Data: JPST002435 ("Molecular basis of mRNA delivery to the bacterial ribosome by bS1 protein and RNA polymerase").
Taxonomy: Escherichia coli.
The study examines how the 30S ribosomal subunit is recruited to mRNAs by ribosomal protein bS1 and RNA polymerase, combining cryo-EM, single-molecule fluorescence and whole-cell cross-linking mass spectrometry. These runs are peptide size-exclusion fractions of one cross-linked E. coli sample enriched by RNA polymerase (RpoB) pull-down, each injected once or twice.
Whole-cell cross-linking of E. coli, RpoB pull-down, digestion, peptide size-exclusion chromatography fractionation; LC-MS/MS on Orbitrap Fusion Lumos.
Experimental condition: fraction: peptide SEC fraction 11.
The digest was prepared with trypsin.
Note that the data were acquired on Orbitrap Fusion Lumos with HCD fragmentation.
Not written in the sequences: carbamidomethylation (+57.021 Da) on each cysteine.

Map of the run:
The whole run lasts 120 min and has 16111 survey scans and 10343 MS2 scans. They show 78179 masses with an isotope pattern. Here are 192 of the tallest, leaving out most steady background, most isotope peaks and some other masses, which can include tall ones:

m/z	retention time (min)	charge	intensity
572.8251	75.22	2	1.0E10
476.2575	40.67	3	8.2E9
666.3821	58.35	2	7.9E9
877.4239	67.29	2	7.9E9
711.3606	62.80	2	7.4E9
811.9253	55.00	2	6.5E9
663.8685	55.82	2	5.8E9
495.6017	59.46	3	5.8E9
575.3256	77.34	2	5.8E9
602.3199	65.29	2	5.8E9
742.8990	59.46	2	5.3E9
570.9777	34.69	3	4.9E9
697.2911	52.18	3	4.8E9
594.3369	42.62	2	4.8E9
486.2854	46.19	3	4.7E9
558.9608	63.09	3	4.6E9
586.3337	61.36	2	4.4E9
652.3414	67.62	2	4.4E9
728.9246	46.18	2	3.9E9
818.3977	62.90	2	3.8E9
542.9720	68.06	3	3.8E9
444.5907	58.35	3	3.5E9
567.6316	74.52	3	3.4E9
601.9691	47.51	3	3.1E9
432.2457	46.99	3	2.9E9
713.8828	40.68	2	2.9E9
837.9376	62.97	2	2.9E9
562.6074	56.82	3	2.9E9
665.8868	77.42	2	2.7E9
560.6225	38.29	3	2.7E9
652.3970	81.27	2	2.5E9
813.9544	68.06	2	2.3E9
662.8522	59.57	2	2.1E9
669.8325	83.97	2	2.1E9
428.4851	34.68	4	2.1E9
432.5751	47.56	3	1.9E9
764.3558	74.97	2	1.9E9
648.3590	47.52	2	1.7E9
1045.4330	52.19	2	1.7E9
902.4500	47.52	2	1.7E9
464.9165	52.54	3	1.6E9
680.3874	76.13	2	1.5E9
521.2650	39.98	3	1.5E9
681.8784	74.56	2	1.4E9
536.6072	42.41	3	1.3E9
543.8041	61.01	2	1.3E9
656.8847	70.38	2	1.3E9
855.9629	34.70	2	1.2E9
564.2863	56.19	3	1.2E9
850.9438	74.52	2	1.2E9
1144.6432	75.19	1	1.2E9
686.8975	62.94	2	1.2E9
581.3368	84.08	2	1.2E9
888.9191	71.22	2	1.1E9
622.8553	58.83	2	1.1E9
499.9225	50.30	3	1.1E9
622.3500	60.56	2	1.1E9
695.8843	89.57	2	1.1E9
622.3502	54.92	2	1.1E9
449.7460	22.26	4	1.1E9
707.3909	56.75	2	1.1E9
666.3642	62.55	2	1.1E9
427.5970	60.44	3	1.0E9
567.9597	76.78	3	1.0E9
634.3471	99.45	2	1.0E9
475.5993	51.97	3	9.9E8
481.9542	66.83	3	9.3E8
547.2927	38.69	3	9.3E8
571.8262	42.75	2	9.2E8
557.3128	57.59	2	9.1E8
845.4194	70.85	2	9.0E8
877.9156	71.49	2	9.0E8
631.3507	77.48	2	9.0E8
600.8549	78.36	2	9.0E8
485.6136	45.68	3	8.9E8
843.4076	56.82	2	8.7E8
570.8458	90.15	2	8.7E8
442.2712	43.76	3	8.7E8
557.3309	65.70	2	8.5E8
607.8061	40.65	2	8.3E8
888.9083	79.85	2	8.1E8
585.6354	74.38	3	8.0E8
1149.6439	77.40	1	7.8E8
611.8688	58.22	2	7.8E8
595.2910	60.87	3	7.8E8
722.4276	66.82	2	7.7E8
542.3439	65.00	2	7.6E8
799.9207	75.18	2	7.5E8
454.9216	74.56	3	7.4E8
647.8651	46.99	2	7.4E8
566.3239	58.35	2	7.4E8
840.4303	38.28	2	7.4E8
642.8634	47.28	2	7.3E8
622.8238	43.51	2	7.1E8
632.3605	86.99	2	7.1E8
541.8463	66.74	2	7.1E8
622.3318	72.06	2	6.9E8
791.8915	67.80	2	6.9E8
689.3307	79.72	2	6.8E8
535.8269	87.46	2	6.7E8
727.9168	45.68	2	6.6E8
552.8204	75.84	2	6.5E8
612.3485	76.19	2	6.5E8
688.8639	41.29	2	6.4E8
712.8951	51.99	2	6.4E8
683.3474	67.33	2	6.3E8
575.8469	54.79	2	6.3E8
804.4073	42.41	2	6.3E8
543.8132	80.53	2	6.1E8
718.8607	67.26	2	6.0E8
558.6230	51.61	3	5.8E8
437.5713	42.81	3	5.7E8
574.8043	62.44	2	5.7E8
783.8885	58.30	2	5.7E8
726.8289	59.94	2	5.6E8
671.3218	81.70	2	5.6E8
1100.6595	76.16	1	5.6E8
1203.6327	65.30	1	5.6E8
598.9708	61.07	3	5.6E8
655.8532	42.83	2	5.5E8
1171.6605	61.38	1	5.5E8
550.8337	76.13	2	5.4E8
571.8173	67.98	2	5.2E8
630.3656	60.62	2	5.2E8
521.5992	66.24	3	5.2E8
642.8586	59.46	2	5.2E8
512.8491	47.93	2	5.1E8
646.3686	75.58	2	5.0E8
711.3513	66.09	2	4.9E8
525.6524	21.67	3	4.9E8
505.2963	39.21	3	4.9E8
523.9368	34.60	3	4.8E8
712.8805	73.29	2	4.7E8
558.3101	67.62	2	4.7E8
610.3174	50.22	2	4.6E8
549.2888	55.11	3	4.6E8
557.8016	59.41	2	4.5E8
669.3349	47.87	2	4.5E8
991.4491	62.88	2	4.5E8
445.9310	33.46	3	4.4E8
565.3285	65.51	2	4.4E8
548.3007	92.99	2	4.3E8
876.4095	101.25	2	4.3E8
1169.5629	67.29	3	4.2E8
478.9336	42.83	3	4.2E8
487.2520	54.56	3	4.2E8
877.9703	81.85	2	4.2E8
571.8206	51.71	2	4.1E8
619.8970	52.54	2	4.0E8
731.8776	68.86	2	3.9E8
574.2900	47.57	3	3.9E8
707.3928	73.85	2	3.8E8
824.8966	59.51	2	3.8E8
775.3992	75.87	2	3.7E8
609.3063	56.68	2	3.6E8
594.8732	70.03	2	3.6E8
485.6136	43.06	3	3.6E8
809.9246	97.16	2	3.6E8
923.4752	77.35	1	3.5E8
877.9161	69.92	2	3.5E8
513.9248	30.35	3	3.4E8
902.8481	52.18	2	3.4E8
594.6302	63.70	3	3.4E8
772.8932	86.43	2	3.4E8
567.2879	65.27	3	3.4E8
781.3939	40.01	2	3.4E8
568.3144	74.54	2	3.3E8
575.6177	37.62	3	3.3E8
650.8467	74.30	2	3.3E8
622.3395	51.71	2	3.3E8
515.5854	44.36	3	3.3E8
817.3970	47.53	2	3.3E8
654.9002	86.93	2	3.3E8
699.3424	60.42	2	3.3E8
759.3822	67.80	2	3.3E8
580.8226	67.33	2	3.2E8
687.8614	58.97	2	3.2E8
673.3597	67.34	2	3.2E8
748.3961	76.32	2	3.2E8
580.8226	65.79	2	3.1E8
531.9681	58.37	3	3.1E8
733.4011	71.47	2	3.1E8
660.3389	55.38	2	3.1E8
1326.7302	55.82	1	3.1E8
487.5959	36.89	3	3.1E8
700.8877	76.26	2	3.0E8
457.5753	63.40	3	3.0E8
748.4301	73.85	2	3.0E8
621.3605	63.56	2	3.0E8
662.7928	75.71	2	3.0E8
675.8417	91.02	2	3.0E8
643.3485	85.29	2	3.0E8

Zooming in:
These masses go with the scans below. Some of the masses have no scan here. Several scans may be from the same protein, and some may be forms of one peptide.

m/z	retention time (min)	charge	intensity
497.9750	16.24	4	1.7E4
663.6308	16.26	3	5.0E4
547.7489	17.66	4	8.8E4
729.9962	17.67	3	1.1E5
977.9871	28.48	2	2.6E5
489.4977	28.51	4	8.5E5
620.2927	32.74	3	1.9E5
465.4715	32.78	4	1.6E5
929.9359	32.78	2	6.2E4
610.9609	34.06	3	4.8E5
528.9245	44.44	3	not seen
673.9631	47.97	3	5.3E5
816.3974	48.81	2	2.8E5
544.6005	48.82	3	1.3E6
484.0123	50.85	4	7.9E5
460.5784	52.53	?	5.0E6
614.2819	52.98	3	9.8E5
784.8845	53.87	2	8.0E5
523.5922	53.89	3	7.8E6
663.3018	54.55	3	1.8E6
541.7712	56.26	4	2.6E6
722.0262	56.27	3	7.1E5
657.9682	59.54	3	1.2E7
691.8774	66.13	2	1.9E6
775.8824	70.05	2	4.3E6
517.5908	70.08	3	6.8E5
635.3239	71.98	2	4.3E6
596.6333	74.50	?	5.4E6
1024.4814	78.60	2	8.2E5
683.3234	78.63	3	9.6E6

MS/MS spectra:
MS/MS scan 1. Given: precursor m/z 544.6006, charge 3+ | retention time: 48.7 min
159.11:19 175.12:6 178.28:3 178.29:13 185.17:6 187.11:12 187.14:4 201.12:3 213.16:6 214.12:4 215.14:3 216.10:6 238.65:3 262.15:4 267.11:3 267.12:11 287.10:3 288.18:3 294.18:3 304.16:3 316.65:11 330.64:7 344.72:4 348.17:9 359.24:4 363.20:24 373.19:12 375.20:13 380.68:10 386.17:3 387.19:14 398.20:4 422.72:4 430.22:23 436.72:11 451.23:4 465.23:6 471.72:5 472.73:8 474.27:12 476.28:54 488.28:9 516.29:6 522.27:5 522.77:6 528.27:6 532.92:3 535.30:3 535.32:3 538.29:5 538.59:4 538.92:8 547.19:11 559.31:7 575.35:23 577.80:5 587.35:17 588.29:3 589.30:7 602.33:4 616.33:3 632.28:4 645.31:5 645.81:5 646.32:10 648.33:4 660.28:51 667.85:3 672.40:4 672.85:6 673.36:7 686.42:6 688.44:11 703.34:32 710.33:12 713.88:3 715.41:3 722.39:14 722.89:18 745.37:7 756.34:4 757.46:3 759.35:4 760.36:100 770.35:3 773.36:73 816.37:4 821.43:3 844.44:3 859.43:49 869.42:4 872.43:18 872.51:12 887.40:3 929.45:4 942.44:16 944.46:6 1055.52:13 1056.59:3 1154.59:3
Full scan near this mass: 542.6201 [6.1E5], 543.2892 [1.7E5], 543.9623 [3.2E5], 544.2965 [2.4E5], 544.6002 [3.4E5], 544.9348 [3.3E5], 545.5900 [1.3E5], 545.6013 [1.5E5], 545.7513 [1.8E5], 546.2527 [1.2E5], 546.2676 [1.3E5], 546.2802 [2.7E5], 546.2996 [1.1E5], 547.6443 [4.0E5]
Assignment: DRDCLIVGGGDVAER
P(correct): 99%
Other candidates: none found
Ion assignments: 175.12 = y(1)+ +R, 304.16 = y(2)+ +E, 375.20 = y(3)+ +A, 474.27 = y(4)+ +V, 589.30 = y(5)+ +D, 646.32 = y(6)+ +G, 703.34 = y(7)+ +G, 760.36 = y(8)+ +G, 380.68 = y(8)++, 859.43 = y(9)+ +V, 430.22 = y(9)++, 547.19 = b(4)+, 660.28 = b(5)+ +L, 330.64 = b(5)++, 773.36 = b(6)+ +I, 387.19 = b(6)++, 872.43 = b(7)+ +V, 436.72 = b(7)++, 929.45 = b(8)+ +G, 465.23 = b(8)++, 756.34 = b(6)-NH3+, 632.28 = a(5)+, 745.37 = a(6)+, 844.44 = a(7)+, 538.92 = parent-NH3+++, 185.17 = internal IV-CO, 213.16 = internal IV, 214.12 = internal VGG, 287.10 = internal GGGD
Apparently also in the isolation window: EAHHIVGEAVVEAIR (3+, m/z 543.96): 359.24 = y(3)+, 488.28 = y(4)+, 587.35 = y(5)+, 588.29 = b(5)+, 686.42 = y(6)+, 757.46 = y(7)+, 944.46 = b(9)+

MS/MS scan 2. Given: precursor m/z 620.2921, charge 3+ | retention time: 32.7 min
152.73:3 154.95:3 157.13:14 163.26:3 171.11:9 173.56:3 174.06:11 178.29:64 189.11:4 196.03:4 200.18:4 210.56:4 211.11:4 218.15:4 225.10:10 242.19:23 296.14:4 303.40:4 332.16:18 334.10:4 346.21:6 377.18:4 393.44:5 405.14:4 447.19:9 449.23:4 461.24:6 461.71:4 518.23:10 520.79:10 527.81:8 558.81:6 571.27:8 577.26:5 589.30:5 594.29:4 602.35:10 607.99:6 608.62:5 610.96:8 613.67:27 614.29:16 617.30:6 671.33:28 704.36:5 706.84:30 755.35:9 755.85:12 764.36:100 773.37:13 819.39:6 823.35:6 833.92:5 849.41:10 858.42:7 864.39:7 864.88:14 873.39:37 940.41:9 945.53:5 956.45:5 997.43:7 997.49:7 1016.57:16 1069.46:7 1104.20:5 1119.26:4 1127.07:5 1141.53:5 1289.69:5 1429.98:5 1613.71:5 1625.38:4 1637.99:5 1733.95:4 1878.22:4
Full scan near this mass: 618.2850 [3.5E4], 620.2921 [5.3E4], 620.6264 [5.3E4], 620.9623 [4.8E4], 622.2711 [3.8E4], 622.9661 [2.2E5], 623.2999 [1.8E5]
Assignment: LW[Dioxidation]DAVTGQHDKDDQAK
P(correct): 90%
Other candidates: none found
Ion assignments: 218.15 = y(2)+ +AK, 346.21 = y(3)+ +Q, 461.24 = y(4)+ +D, 704.36 = y(6)+ +KD, 819.39 = y(7)+ +D, 956.45 = y(8)+ +H, 1141.53 = y(10)+ +GQ, 571.27 = y(10)++, 671.33 = y(12)++ +VT, 706.84 = y(13)++ +A, 764.36 = y(14)++ +D, 873.39 = y(15)++ +W[Dioxidation], 332.16 = b(2)+ +LW[Dioxidation], 447.19 = b(3)+ +D, 518.23 = b(4)+ +A, 617.30 = b(5)+ +V, 755.35 = y(14)-H2O++, 755.85 = y(14)-NH3++, 864.39 = y(15)-H2O++, 864.88 = y(15)-NH3++, 589.30 = a(5)+, 614.29 = parent-H2O+++, 171.11 = internal AV, 334.10 = internal W[Dioxidation]D, 405.14 = internal W[Dioxidation]DA

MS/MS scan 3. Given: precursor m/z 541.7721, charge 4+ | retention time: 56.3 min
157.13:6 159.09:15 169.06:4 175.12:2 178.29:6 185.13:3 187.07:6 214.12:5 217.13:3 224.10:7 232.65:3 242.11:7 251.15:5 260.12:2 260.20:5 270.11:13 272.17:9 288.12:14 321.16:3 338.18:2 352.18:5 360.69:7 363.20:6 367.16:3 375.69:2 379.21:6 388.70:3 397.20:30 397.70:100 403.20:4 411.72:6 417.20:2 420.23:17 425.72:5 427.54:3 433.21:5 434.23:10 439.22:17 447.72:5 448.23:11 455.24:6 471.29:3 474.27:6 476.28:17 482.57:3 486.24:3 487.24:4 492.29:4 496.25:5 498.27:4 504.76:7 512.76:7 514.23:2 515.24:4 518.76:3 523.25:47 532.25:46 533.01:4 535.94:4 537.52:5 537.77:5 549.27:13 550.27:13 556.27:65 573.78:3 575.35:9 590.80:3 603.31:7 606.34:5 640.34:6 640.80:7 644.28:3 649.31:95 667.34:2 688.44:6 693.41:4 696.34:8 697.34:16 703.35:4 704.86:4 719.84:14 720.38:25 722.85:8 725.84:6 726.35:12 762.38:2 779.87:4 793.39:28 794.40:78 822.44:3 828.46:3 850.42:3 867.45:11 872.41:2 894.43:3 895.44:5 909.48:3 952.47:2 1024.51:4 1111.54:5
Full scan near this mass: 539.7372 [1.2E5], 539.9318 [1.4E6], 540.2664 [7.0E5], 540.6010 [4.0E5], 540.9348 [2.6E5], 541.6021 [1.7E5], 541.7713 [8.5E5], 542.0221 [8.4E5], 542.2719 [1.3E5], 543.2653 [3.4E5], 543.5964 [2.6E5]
Assignment: LHQINNFWSDSEYRLNK
P(correct): 99%
Other candidates: none found
Ion assignments: 693.41 = y(5)+, 822.44 = y(6)+ +E, 909.48 = y(7)+ +S, 455.24 = y(7)++, 1024.51 = y(8)+ +D, 512.76 = y(8)++, 1111.54 = y(9)+ +S, 556.27 = y(9)++, 649.31 = y(10)++ +W, 433.21 = y(10)+++, 722.85 = y(11)++ +F, 779.87 = y(12)++ +N, 251.15 = b(2)+ +LH, 379.21 = b(3)+ +Q, 492.29 = b(4)+ +I, 606.34 = b(5)+ +N, 720.38 = b(6)+ +N, 360.69 = b(6)++, 867.45 = b(7)+ +F, 434.23 = b(7)++, 952.47 = b(15)++, 640.80 = y(10)-NH3++, 703.35 = b(6)-NH3+, 352.18 = b(6)-NH3++, 850.42 = b(7)-NH3+, 425.72 = b(7)-NH3++, 518.76 = b(8)-NH3++, 537.52 = parent-NH3++++, 159.09 = W immonium, 537.77 = parent-NH3++++ 13C
Apparently also in the isolation window: FHQMLASGFEAEVR (3+, m/z 541.27): 175.12 = y(1)+, 474.27 = y(4)+, 603.31 = y(5)+, 872.41 = b(8)+, 894.43 = y(8)+

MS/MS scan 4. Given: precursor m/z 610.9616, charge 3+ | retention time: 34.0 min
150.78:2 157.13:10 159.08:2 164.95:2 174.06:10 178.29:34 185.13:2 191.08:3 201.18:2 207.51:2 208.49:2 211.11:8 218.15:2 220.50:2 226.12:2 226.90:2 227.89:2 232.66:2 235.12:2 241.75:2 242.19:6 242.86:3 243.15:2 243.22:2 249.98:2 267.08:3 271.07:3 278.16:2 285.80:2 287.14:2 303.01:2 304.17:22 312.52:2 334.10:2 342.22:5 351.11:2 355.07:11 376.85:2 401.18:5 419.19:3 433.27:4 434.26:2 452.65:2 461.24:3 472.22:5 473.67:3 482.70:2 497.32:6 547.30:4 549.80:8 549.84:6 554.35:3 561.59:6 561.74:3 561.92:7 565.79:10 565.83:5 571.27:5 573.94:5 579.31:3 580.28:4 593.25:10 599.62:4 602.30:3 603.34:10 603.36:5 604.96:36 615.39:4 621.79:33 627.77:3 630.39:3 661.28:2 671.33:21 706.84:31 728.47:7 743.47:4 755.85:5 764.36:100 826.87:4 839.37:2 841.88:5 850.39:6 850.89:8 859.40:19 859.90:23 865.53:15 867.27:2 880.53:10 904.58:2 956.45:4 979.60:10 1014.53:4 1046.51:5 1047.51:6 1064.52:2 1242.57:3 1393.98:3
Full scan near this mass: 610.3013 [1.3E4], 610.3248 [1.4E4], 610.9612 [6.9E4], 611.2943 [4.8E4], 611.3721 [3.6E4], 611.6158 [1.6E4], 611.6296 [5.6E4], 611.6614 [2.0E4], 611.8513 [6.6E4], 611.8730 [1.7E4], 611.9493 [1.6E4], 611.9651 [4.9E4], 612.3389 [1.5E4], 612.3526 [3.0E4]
Compared with scan 2, the neutral mass is about 27.99 Da lighter. The peaks in common include scan 2's y(2)+, y(4)+, y(8)+, y(10)++, y(12)++, y(13)++ and y(14)++. Shifted by that mass, divided by the ion's charge: scan 2's b(2)+ to 304.17, b(3)+ to 419.19, y(15)++ to 859.40.
Assignment: LW[Trp->Kynurenin]DAVTGQHDKDDQAK
P(correct): 90%
Other candidates: none found
Ion assignments: 218.15 = y(2)+ +AK, 461.24 = y(4)+ +DQ, 956.45 = y(8)+, 571.27 = y(10)++ +GQ, 1242.57 = y(11)+ +T, 621.79 = y(11)++, 671.33 = y(12)++ +V, 706.84 = y(13)++ +A, 764.36 = y(14)++ +D, 859.40 = y(15)++ +W[Trp->Kynurenin], 304.17 = b(2)+ +LW[Trp->Kynurenin], 419.19 = b(3)+ +D, 850.39 = y(15)-H2O++, 850.89 = y(15)-NH3++, 401.18 = b(3)-H2O+, 472.22 = b(4)-H2O+, 604.96 = parent-H2O+++, 159.08 = internal TG, 859.90 = y(15)++ 13C

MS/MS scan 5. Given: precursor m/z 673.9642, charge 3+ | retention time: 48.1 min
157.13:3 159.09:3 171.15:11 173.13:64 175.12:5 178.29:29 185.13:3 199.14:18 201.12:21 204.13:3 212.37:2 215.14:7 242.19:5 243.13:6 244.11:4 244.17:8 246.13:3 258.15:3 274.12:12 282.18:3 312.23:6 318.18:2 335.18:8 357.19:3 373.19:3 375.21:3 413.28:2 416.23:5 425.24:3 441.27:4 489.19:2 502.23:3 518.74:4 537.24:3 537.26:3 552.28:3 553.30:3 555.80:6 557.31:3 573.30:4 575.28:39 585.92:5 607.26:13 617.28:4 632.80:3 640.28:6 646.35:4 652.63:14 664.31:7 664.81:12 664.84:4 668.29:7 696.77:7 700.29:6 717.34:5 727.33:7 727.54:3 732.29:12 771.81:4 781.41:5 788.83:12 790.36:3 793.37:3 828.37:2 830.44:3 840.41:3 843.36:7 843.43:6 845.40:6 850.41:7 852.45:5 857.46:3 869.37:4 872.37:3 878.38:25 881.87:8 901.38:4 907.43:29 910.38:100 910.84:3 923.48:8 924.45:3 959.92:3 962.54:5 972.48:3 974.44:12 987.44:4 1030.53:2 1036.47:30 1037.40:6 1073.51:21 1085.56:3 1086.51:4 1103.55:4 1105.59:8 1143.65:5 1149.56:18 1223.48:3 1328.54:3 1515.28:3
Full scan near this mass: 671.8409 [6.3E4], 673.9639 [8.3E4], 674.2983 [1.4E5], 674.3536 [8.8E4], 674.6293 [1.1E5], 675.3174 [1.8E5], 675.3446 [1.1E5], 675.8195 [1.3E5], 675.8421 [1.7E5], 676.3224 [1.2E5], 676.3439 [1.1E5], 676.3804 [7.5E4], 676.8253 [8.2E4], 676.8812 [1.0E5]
Assignment: TVGWIAHW[Dioxidation]SEM[Oxidation]HSDGMK
P(correct): 70%
Other candidates: none found
Ion assignments: 335.18 = y(3)+ +GMK, 537.24 = y(5)+ +SD, 1037.40 = y(9)+, 696.77 = y(11)++ +HW[Dioxidation], 732.29 = y(12)++ +A, 788.83 = y(13)++ +I, 881.87 = y(14)++ +W, 910.38 = y(15)++ +G, 607.26 = y(15)+++, 959.92 = y(16)++ +V, 640.28 = y(16)+++, 201.12 = b(2)+ +TV, 258.15 = b(3)+ +G, 557.31 = b(5)+ +WI, 843.36 = b(14)++, 1328.54 = y(11)-CH4SO+, 700.29 = y(12)-CH4SO++, 878.38 = y(15)-CH4SO++, 901.38 = y(15)-H2O++, 173.13 = a(2)+, 652.63 = parent-CH4SO+++, 668.29 = parent-NH3+++, 357.19 = internal GWI, 159.09 = W immonium

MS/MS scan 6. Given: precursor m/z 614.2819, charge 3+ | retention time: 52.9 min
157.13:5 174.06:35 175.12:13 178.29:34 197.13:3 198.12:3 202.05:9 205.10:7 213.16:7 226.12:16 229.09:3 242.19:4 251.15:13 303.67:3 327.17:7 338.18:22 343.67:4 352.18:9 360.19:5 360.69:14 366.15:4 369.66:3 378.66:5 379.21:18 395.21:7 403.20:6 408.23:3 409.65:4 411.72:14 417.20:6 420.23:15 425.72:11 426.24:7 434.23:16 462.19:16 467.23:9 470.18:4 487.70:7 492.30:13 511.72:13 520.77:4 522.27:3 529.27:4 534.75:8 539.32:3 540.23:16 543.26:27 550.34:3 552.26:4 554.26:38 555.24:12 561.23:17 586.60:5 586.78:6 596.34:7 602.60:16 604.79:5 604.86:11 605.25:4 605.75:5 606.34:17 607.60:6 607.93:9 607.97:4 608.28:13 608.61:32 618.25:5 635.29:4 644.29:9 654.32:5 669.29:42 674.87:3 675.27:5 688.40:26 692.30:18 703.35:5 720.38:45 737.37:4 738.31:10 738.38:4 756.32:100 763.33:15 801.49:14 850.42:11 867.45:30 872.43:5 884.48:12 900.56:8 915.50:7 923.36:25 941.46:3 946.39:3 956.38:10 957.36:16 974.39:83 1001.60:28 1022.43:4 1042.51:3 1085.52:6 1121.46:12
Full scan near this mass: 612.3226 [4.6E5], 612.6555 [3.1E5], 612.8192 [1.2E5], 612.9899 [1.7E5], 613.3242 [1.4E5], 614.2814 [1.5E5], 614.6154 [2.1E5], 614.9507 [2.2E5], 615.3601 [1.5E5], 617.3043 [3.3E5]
Relative to scan 3, the neutral mass is about 323.24 Da lighter. The peaks in common include scan 3's b(2)+, b(3)+, b(4)+, b(5)+, b(6)+, b(6)++, b(7)+ and b(7)++. Shifted by that mass, divided by the ion's charge: scan 3's y(10)++ to 487.70 (y(7)++ here), y(11)++ to 561.23 (y(8)++ here), y(12)++ to 618.25 (y(9)++ here).
Assignment: LHQINNFW[Dioxidation]SDSEYR
P(correct): 90%
Other candidates: none found
Ion assignments: 175.12 = y(1)+ +R, 338.18 = y(2)+ +Y, 467.23 = y(3)+ +E, 554.26 = y(4)+ +S, 669.29 = y(5)+ +D, 756.32 = y(6)+ +S, 378.66 = y(6)++, 974.39 = y(7)+ +W[Dioxidation], 487.70 = y(7)++, 1121.46 = y(8)+ +F, 561.23 = y(8)++, 618.25 = y(9)++ +N, 675.27 = y(10)++ +N, 251.15 = b(2)+ +LH, 379.21 = b(3)+ +Q, 492.30 = b(4)+ +I, 606.34 = b(5)+ +N, 303.67 = b(5)++, 720.38 = b(6)+ +N, 360.69 = b(6)++, 867.45 = b(7)+ +F, 434.23 = b(7)++, 1085.52 = b(8)+ +W[Dioxidation], 543.26 = b(8)++, 586.78 = b(9)++ +S, 644.29 = b(10)++ +D, 738.31 = y(6)-H2O+, 369.66 = y(6)-H2O++, 956.38 = y(7)-H2O+, 957.36 = y(7)-NH3+, 703.35 = b(6)-NH3+, 352.18 = b(6)-NH3++, 850.42 = b(7)-NH3+, 425.72 = b(7)-NH3++, 534.75 = b(8)-NH3++, 635.29 = b(10)-H2O++, 608.28 = parent-H2O+++, 608.61 = parent-NH3+++, 229.09 = internal NN, 366.15 = internal FW[Dioxidation]

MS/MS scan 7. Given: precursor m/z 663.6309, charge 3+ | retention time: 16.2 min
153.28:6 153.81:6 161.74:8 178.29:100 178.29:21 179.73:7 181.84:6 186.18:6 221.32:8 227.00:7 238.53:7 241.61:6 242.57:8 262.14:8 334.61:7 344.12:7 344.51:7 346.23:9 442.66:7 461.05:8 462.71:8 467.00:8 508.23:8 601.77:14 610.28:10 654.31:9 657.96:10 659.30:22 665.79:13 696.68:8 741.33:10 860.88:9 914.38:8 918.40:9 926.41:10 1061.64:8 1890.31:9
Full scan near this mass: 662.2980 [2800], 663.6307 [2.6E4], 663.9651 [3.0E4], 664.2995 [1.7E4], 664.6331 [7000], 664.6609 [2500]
Assignment: HNQQPTETEHQPGNEDK
P(correct): 90%
Other candidates: none found
Ion assignments: 262.14 = y(2)+ +DK, 659.30 = y(6)+, 462.71 = y(8)++ +HQ, 741.33 = y(13)++, 926.41 = y(16)++ +NQQ, 508.23 = b(4)+, 601.77 = b(10)++, 665.79 = b(11)++ +Q, 860.88 = y(15)-NH3++, 918.40 = b(8)-H2O+, 657.96 = parent-NH3+++

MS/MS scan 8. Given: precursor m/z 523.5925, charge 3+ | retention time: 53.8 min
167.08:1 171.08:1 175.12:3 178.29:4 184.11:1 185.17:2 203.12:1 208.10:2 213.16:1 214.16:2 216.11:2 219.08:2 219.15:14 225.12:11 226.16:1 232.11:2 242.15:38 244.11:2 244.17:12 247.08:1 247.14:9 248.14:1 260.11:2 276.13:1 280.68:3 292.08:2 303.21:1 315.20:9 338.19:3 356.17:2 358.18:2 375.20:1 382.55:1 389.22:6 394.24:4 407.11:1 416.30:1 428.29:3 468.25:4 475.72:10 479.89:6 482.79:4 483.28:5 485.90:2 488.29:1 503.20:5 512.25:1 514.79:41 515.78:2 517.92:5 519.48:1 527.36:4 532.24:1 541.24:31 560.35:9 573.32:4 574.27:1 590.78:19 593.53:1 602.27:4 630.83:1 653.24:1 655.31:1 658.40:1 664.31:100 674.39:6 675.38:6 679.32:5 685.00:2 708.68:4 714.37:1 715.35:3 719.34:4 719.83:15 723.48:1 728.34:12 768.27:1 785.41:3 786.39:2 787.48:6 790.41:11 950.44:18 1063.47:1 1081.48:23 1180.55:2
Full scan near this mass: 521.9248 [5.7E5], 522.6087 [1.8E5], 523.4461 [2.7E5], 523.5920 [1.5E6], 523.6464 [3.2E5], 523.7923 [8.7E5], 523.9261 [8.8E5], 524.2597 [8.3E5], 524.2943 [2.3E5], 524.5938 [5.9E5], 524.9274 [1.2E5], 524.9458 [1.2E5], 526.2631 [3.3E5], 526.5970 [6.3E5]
Assignment: IQFVMCDDGSLKR
P(correct): 99%
Other candidates: none found
Ion assignments: 175.12 = y(1)+ +R, 303.21 = y(2)+ +K, 416.30 = y(3)+ +L, 560.35 = y(5)+ +GS, 280.68 = y(5)++, 675.38 = y(6)+ +D, 338.19 = y(6)++, 790.41 = y(7)+ +D, 950.44 = y(8)+ +C, 475.72 = y(8)++, 1081.48 = y(9)+ +M, 541.24 = y(9)++, 1180.55 = y(10)+ +V, 590.78 = y(10)++, 664.31 = y(11)++ +F, 728.34 = y(12)++ +Q, 485.90 = y(12)+++, 242.15 = b(2)+ +IQ, 389.22 = b(3)+ +F, 488.29 = b(4)+ +V, 1063.47 = y(9)-H2O+, 532.24 = y(9)-H2O++, 655.31 = y(11)-H2O++, 719.34 = y(12)-H2O++, 719.83 = y(12)-NH3++, 225.12 = b(2)-NH3+, 214.16 = a(2)+, 517.92 = parent-NH3+++, 219.15 = internal FV-CO, 247.14 = internal FV, 248.14 = internal QF-CO, 276.13 = internal QF, 292.08 = internal MC, 375.20 = internal QFV, 407.11 = internal MCD

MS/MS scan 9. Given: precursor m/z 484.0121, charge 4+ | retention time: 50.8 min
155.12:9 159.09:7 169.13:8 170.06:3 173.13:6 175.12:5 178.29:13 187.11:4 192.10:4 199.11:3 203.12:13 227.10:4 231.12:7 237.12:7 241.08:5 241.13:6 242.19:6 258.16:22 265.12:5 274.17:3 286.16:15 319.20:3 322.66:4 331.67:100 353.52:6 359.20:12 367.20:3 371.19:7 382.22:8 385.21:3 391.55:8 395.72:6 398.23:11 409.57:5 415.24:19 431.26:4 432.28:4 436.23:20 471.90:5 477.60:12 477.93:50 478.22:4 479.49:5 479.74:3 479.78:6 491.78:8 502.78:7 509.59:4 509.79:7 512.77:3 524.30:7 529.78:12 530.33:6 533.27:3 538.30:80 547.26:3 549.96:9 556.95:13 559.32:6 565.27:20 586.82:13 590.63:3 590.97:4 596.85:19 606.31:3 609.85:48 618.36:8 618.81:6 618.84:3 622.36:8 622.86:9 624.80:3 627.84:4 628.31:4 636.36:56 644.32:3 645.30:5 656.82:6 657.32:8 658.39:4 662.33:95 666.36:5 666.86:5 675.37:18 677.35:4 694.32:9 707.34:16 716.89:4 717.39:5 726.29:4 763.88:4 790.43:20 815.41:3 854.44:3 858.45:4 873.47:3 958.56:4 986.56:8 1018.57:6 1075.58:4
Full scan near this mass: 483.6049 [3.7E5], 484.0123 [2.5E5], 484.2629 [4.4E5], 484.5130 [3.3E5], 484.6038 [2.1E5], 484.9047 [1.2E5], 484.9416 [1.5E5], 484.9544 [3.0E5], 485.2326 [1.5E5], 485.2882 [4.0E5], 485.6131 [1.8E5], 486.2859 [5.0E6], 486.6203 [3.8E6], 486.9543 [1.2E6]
Assignment: WVLASRPHGAPVPENFR
P(correct): 99%
Other candidates: none found
Ion assignments: 175.12 = y(1)+ +R, 436.23 = y(3)+ +NF, 565.27 = y(4)+ +E, 662.33 = y(5)+ +P, 331.67 = y(5)++, 858.45 = y(7)+ +PV, 549.96 = y(15)+++, 286.16 = b(2)+ +WV, 502.78 = b(9)++, 1075.58 = b(10)+ +A, 538.30 = b(10)++, 359.20 = b(10)+++, 586.82 = b(11)++ +P, 391.55 = b(11)+++, 636.36 = b(12)++ +V, 547.26 = y(4)-H2O+, 644.32 = y(5)-H2O+, 645.30 = y(5)-NH3+, 322.66 = y(5)-H2O++, 529.78 = b(10)-NH3++, 627.84 = b(12)-NH3++, 258.16 = a(2)+, 199.11 = internal PE-CO, 227.10 = internal PE, 159.09 = W immonium

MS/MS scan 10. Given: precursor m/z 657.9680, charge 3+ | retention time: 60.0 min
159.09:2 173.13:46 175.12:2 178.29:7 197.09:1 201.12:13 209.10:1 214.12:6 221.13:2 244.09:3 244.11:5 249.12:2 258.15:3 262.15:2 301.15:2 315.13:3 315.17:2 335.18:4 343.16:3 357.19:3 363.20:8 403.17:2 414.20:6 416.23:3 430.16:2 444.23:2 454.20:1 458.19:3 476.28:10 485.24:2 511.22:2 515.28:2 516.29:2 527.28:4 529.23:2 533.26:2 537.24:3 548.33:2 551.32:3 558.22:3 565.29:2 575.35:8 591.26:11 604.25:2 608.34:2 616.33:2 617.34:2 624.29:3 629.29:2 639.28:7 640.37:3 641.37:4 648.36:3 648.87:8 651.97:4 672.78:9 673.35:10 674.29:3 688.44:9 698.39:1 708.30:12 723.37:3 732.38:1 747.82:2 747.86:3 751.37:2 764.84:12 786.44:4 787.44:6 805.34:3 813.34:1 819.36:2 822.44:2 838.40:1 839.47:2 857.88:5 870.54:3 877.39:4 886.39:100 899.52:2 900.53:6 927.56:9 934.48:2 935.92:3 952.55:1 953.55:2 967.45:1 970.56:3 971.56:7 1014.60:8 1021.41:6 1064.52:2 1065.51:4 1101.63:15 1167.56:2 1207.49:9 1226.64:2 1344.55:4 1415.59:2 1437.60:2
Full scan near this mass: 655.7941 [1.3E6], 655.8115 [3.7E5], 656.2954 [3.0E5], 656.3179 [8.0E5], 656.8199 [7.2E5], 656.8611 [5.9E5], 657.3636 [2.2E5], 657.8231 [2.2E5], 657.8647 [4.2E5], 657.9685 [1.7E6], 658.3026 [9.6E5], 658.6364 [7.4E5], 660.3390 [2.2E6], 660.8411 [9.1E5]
Assignment: TVGWIAHWSEMHSDGMK
P(correct): 99%
Other candidates: none found
Ion assignments: 335.18 = y(3)+ +GMK, 537.24 = y(5)+ +SD, 674.29 = y(6)+ +H, 805.34 = y(7)+ +M, 403.17 = y(7)++, 1021.41 = y(9)+ +SE, 1207.49 = y(10)+ +W, 604.25 = y(10)++, 1344.55 = y(11)+ +H, 672.78 = y(11)++, 1415.59 = y(12)+ +A, 708.30 = y(12)++, 764.84 = y(13)++ +I, 857.88 = y(14)++ +W, 886.39 = y(15)++ +G, 591.26 = y(15)+++, 935.92 = y(16)++ +V, 624.29 = y(16)+++, 201.12 = b(2)+ +TV, 258.15 = b(3)+ +G, 444.23 = b(4)+ +W, 1167.56 = b(10)+, 819.36 = b(14)++, 877.39 = y(15)-H2O++, 173.13 = a(2)+, 416.23 = a(4)+, 651.97 = parent-H2O+++, 209.10 = internal AH, 244.11 = internal GW, 357.19 = internal GWI, 159.09 = W immonium

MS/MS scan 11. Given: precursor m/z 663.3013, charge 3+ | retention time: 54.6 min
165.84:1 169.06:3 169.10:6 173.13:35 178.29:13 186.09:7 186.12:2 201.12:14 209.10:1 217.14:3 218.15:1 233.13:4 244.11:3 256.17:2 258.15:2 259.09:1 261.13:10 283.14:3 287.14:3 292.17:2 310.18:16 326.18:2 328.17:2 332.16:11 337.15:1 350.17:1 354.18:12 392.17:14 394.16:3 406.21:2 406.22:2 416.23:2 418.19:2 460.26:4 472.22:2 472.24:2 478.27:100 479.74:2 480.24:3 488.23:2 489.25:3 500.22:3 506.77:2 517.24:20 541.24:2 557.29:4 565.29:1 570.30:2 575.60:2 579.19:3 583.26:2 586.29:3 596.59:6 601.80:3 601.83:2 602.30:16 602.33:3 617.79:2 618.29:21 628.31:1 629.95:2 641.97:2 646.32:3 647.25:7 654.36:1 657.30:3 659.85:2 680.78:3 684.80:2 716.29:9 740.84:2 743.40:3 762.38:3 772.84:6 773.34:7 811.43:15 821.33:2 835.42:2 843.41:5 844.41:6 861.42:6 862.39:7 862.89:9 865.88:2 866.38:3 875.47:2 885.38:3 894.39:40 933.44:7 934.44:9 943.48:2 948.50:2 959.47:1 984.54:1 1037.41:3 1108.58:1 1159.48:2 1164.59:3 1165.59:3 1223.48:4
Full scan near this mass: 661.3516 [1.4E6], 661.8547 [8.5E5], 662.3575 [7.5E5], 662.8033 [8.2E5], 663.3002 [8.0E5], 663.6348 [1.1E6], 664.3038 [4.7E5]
Compared with scan 10, this peptide measures about 16.00 Da heavier. The peaks in common include that scan's b(2)+ and b(3)+. Moved by the same mass, divided by the ion's charge: that scan's y(7)+ to 821.33, y(9)+ to 1037.41, y(10)+ to 1223.48, y(11)++ to 680.78, y(12)++ to 716.29.
Assignment: TVGWIAHWSEM[Oxidation]HSDGMK
P(correct): 65%
Other candidates: TVGWIAHWSEMHSDGM[Oxidation]K - 30%
Ion assignments (best match): 821.33 = y(7)+, 1037.41 = y(9)+ +SE, 1223.48 = y(10)+ +W, 680.78 = y(11)++ +H, 716.29 = y(12)++ +A, 772.84 = y(13)++ +I, 865.88 = y(14)++ +W, 894.39 = y(15)++ +G, 596.59 = y(15)+++, 201.12 = b(2)+ +TV, 258.15 = b(3)+ +G, 261.13 = y(2)-NH3+, 1159.48 = y(10)-CH4SO+, 740.84 = y(13)-CH4SO++, 862.39 = y(15)-CH4SO++, 885.38 = y(15)-H2O++, 173.13 = a(2)+, 641.97 = parent-CH4SO+++, 657.30 = parent-H2O+++, 773.34 = y(13)++ 13C, 862.89 = y(15)-CH4SO++ 13C, 866.38 = y(14)++ 13C

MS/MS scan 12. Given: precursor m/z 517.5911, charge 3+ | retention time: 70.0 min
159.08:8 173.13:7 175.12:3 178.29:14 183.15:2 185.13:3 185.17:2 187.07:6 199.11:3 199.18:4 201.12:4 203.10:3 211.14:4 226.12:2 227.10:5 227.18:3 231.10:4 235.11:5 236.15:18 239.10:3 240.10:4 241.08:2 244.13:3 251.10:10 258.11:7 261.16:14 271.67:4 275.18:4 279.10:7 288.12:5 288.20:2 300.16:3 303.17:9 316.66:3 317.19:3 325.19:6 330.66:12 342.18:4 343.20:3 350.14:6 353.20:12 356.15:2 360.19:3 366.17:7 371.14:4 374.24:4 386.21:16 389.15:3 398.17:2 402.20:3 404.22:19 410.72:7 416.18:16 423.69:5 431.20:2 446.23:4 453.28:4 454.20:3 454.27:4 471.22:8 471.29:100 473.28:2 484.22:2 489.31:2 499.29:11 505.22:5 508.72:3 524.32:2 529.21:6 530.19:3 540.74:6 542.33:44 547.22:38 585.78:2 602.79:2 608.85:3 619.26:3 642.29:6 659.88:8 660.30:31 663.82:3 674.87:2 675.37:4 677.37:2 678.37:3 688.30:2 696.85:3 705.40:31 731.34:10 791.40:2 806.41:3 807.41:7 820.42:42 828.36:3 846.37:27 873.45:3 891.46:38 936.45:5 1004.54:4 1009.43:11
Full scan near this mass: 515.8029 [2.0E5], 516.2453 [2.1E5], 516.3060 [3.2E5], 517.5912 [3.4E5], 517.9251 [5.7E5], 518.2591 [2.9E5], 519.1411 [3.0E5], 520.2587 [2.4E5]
Assignment: SAEQMLADYAPLNK
P(correct): 99%
Other candidates: none found
Ion assignments: 261.16 = y(2)+ +NK, 374.24 = y(3)+ +L, 471.29 = y(4)+ +P, 236.15 = y(4)++, 542.33 = y(5)+ +A, 271.67 = y(5)++, 705.40 = y(6)+ +Y, 353.20 = y(6)++, 820.42 = y(7)+ +D, 410.72 = y(7)++, 891.46 = y(8)+ +A, 446.23 = y(8)++, 1004.54 = y(9)+ +L, 696.85 = y(12)++ +EQM, 159.08 = b(2)+ +SA, 288.12 = b(3)+ +E, 416.18 = b(4)+ +Q, 547.22 = b(5)+ +M, 660.30 = b(6)+ +L, 731.34 = b(7)+ +A, 846.37 = b(8)+ +D, 1009.43 = b(9)+ +Y, 244.13 = y(2)-NH3+, 453.28 = y(4)-H2O+, 454.27 = y(4)-NH3+, 402.20 = y(7)-NH3++, 873.45 = y(8)-H2O+, 398.17 = b(4)-H2O+, 529.21 = b(5)-H2O+, 530.19 = b(5)-NH3+, 642.29 = b(6)-H2O+, 828.36 = b(8)-H2O+, 183.15 = internal PL-CO, 185.13 = internal LA, 187.07 = internal AD, 211.14 = internal PL, 235.11 = internal YA, 240.10 = internal EQ-H2O, 251.10 = internal DY-CO, 258.11 = internal EQ, 279.10 = internal DY, 300.16 = internal LAD, 325.19 = internal PLN, 350.14 = internal ADY, 371.14 = internal EQM-H2O, 389.15 = internal EQM, 431.20 = internal MLAD

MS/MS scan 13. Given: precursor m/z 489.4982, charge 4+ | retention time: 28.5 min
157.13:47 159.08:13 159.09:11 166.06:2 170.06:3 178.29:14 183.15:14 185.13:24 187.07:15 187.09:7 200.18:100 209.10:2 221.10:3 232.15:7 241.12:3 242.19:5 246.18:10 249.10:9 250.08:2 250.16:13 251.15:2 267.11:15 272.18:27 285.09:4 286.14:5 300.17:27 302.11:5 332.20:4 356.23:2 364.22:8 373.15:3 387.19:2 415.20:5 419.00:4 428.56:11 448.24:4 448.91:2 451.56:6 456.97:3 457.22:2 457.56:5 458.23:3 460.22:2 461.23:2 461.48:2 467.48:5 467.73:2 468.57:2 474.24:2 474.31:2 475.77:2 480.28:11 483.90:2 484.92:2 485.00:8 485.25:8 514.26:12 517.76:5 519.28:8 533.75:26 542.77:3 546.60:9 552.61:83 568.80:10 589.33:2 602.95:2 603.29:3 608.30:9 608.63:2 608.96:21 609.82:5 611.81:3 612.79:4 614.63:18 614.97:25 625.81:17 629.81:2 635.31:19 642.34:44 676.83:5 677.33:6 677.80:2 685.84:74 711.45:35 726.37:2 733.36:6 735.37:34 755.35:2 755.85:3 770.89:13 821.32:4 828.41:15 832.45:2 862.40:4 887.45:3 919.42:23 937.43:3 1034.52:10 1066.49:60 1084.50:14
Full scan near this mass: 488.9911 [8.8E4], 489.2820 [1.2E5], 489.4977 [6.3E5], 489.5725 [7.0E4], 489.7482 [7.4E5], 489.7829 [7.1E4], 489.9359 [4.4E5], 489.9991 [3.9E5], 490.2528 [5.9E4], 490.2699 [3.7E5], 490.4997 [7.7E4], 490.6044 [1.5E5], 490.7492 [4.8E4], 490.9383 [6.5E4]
Assignment: LWDAVTGQHDKDDQAKK
P(correct): 99%
Other candidates: none found
Ion assignments: 474.31 = y(4)+, 589.33 = y(5)+ +D, 832.45 = y(7)+ +KD, 474.24 = y(8)++ +D, 542.77 = y(9)++ +H, 635.31 = y(11)++ +GQ, 685.84 = y(12)++ +T, 457.56 = y(12)+++, 735.37 = y(13)++ +V, 770.89 = y(14)++ +A, 514.26 = y(14)+++, 828.41 = y(15)++ +D, 552.61 = y(15)+++, 614.63 = y(16)+++ +W, 461.23 = y(16)++++, 300.17 = b(2)+ +LW, 415.20 = b(3)+ +D, 676.83 = y(12)-H2O++, 726.37 = y(13)-H2O++, 272.18 = a(2)+, 485.00 = parent-H2O++++, 485.25 = parent-NH3++++, 286.14 = internal DAV, 373.15 = internal WDA, 387.19 = internal DAVT, 159.09 = W immonium, 461.48 = y(16)++++ 13C, 614.97 = y(16)+++ 13C, 677.33 = y(12)-H2O++ 13C

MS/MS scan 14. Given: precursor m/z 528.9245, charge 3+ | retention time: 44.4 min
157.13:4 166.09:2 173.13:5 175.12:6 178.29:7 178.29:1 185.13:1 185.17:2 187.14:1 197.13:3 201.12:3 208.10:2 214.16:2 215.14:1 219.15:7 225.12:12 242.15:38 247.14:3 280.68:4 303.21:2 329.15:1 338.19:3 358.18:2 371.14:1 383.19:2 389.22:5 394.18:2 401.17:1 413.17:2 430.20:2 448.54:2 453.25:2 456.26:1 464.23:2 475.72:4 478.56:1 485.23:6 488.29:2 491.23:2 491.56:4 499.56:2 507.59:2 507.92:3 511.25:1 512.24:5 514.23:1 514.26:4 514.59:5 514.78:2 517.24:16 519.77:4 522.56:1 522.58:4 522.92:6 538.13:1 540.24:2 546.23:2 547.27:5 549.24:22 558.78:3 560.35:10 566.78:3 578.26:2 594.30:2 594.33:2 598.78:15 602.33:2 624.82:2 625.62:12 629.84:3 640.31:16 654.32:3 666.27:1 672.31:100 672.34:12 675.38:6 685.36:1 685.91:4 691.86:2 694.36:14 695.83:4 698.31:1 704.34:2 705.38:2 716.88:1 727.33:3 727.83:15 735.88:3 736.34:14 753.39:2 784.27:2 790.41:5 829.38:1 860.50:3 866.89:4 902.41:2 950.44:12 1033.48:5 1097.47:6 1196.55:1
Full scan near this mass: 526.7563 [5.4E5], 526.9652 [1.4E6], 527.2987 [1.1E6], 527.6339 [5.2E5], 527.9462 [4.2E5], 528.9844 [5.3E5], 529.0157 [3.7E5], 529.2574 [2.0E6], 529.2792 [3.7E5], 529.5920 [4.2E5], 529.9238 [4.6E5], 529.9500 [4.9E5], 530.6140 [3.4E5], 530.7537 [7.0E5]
Relative to scan 8, this peptide measures about 16.00 Da heavier. Shared peaks include scan 8's y(2)+, y(5)+, y(5)++, y(6)+, y(6)++, y(7)+, y(8)+ and y(8)++. Shifted by that mass, divided by the ion's charge: that scan's y(9)+ to 1097.47, y(9)++ to 549.24, y(10)+ to 1196.55, y(10)++ to 598.78, y(11)++ to 672.31.
Assignment: IQFVM[Oxidation]CDDGSLKR
P(correct): 99%
Other candidates: none found
Ion assignments: 175.12 = y(1)+ +R, 303.21 = y(2)+ +K, 560.35 = y(5)+ +GSL, 280.68 = y(5)++, 675.38 = y(6)+ +D, 338.19 = y(6)++, 790.41 = y(7)+ +D, 950.44 = y(8)+ +C, 475.72 = y(8)++, 1097.47 = y(9)+ +M[Oxidation], 549.24 = y(9)++, 1196.55 = y(10)+ +V, 598.78 = y(10)++, 672.31 = y(11)++ +F, 448.54 = y(11)+++, 736.34 = y(12)++ +Q, 491.23 = y(12)+++, 242.15 = b(2)+ +IQ, 389.22 = b(3)+ +F, 488.29 = b(4)+ +V, 1033.48 = y(9)-CH4SO+, 517.24 = y(9)-CH4SO++, 540.24 = y(9)-H2O++, 566.78 = y(10)-CH4SO++, 640.31 = y(11)-CH4SO++, 704.34 = y(12)-CH4SO++, 727.33 = y(12)-H2O++, 727.83 = y(12)-NH3++, 225.12 = b(2)-NH3+, 214.16 = a(2)+, 507.59 = parent-CH4SO+++, 522.92 = parent-H2O+++, 173.13 = internal SL-CO, 201.12 = internal SL, 219.15 = internal FV-CO, 247.14 = internal FV, 394.18 = internal FVM[Oxidation], 538.13 = internal M[Oxidation]CDD, 491.56 = y(12)+++ 13C, 507.92 = parent-CH4SO+++ 13C

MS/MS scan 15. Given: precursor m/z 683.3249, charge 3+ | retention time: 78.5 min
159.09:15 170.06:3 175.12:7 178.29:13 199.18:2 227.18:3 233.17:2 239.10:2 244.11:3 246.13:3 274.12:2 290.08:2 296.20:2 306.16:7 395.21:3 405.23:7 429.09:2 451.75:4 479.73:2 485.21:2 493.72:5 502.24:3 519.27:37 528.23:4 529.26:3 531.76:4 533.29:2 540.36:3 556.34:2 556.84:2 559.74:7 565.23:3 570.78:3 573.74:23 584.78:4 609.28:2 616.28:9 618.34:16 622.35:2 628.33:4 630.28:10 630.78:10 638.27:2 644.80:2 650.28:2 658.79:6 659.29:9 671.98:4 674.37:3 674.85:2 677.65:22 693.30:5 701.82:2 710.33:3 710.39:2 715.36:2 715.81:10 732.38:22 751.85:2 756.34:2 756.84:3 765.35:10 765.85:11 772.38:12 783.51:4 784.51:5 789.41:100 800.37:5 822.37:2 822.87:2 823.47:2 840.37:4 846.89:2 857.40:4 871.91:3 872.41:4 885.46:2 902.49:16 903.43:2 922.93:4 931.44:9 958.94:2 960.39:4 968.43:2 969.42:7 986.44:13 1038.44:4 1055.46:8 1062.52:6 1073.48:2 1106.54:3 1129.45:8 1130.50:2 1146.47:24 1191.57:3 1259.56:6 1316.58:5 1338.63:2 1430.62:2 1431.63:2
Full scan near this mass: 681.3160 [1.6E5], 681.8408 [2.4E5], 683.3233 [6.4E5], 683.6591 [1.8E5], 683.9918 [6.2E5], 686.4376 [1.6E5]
Assignment: WGIDHTFECIGNVNVMR
P(correct): 99%
Other candidates: none found
Ion assignments: 175.12 = y(1)+ +R, 306.16 = y(2)+ +M, 405.23 = y(3)+ +V, 519.27 = y(4)+ +N, 618.34 = y(5)+ +V, 732.38 = y(6)+ +N, 789.41 = y(7)+ +G, 395.21 = y(7)++, 902.49 = y(8)+ +I, 451.75 = y(8)++, 1062.52 = y(9)+ +C, 531.76 = y(9)++, 1191.57 = y(10)+ +E, 1338.63 = y(11)+ +F, 931.44 = y(16)++, 244.11 = b(2)+ +WG, 609.28 = b(5)+ +IDH, 710.33 = b(6)+ +T, 857.40 = b(7)+ +F, 986.44 = b(8)+ +E, 493.72 = b(8)++, 1146.47 = b(9)+ +C, 573.74 = b(9)++, 1259.56 = b(10)+ +I, 630.28 = b(10)++, 1316.58 = b(11)+ +G, 658.79 = b(11)++, 1430.62 = b(12)+ +N, 715.81 = b(12)++, 765.35 = b(13)++ +V, 822.37 = b(14)++ +N, 871.91 = b(15)++ +V, 715.36 = y(6)-NH3+, 772.38 = y(7)-NH3+, 885.46 = y(8)-NH3+, 922.93 = y(16)-NH3++, 968.43 = b(8)-H2O+, 756.34 = b(13)-H2O++, 756.84 = b(13)-NH3++, 677.65 = parent-NH3+++, 246.13 = internal CI-CO, 274.12 = internal CI, 290.08 = internal EC, 159.09 = W immonium, 630.78 = b(10)++ 13C, 659.29 = b(11)++ 13C, 765.85 = b(13)++ 13C, 822.87 = b(14)++ 13C, 872.41 = b(15)++ 13C, 1431.63 = b(12)+ 13C

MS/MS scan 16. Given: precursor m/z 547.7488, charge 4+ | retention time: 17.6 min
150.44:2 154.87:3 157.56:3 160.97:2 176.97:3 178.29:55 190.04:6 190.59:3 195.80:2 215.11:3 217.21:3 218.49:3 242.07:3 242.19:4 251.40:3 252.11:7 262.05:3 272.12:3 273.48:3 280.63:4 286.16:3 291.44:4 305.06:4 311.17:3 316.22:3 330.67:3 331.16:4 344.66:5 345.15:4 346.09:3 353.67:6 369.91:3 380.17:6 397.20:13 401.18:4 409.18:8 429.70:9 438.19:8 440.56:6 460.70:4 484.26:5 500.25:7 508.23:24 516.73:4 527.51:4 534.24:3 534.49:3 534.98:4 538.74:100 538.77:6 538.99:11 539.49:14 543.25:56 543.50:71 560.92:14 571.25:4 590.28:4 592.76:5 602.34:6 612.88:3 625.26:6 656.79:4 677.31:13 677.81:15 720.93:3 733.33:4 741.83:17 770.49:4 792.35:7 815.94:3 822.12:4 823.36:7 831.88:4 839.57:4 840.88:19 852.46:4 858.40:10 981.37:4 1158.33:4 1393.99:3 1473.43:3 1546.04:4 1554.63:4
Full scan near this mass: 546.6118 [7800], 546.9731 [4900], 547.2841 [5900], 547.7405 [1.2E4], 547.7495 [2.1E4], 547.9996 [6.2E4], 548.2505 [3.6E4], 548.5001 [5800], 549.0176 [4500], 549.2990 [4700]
Against scan 7, the neutral mass is about 199.10 Da heavier. The peaks in common include that scan's b(4)+. Moved by the same mass, divided by the ion's charge: scan 7's y(6)+ to 858.40 (y(8)+ here), y(13)++ to 840.88 (y(15)++ here).
Assignment: HNQQPTETEHQPGNEDKQA
P(correct): 90%
Other candidates: none found
Ion assignments: 590.28 = y(5)+, 858.40 = y(8)+ +PGN, 429.70 = y(8)++, 677.31 = y(12)++, 741.83 = y(13)++ +E, 792.35 = y(14)++ +T, 840.88 = y(15)++ +P, 560.92 = y(15)+++, 252.11 = b(2)+ +HN, 380.17 = b(3)+ +Q, 190.59 = b(3)++, 508.23 = b(4)+ +Q, 353.67 = b(6)++ +PT, 831.88 = y(15)-H2O++, 344.66 = b(6)-H2O++, 345.15 = b(6)-NH3++, 409.18 = b(7)-H2O++, 592.76 = b(10)-H2O++, 656.79 = b(11)-H2O++, 543.25 = parent-H2O++++, 543.50 = parent-NH3++++, 677.81 = y(12)++ 13C

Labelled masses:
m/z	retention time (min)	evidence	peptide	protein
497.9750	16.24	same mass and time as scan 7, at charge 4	HNQQPTETEHQPGNEDK	hyaA
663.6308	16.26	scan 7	HNQQPTETEHQPGNEDK	hyaA
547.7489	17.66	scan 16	HNQQPTETEHQPGNEDKQA	hyaA
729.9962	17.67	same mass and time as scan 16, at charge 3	HNQQPTETEHQPGNEDKQA	hyaA
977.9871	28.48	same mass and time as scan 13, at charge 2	LWDAVTGQHDKDDQAKK	kbp
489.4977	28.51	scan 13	LWDAVTGQHDKDDQAKK	kbp
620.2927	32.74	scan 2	LW[Dioxidation]DAVTGQHDKDDQAK	kbp
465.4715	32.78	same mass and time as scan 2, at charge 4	LW[Dioxidation]DAVTGQHDKDDQAK	kbp
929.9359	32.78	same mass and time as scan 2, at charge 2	LW[Dioxidation]DAVTGQHDKDDQAK	kbp
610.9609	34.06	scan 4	LW[Trp->Kynurenin]DAVTGQHDKDDQAK	kbp
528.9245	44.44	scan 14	IQFVM[Oxidation]CDDGSLKR	rdgC
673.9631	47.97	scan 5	TVGWIAHW[Dioxidation]SEM[Oxidation]HSDGMK (uncertain)	gltA, if the peptide is right
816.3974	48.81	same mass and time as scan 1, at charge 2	DRDCLIVGGGDVAER	cysG
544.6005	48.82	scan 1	DRDCLIVGGGDVAER	cysG
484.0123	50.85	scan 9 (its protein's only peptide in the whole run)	WVLASRPHGAPVPENFR	curA (rests on one peptide)
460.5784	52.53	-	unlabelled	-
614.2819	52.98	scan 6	LHQINNFW[Dioxidation]SDSEYR	Single stranded DNA-binding protein (A0A0H3JDB0)
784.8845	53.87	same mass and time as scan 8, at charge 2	IQFVMCDDGSLKR	rdgC
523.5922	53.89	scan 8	IQFVMCDDGSLKR	rdgC
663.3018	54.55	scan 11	TVGWIAHWSEM[Oxidation]HSDGMK (site uncertain)	gltA
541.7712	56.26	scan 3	LHQINNFWSDSEYRLNK	Single stranded DNA-binding protein (A0A0H3JDB0)
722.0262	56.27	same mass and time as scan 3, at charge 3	LHQINNFWSDSEYRLNK	Single stranded DNA-binding protein (A0A0H3JDB0)
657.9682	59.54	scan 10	TVGWIAHWSEMHSDGMK	gltA
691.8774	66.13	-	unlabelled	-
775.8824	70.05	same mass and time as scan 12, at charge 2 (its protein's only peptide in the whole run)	SAEQMLADYAPLNK	rsmC (rests on one peptide)
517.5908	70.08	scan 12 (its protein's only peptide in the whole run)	SAEQMLADYAPLNK	rsmC (rests on one peptide)
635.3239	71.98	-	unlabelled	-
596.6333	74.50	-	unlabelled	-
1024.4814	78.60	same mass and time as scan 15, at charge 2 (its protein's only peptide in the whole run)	WGIDHTFECIGNVNVMR	frmA (rests on one peptide)
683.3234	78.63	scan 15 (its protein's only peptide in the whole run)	WGIDHTFECIGNVNVMR	frmA (rests on one peptide)

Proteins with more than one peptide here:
- Scans 2, 4 and 13: 2 peptides of Potassium binding protein Kbp (kbp, P0ADE6). These scans cover residues 14-30 of its 149 residues.
- Scans 3 and 6: 2 peptides of Single stranded DNA-binding protein (ECs_1179, A0A0H3JDB0). These scans cover residues 31-47 of its 122 residues.
- Scans 7 and 16: 2 peptides of Hydrogenase-1 small chain (hyaA, P69739). These scans cover residues 354-372 of its 372 residues.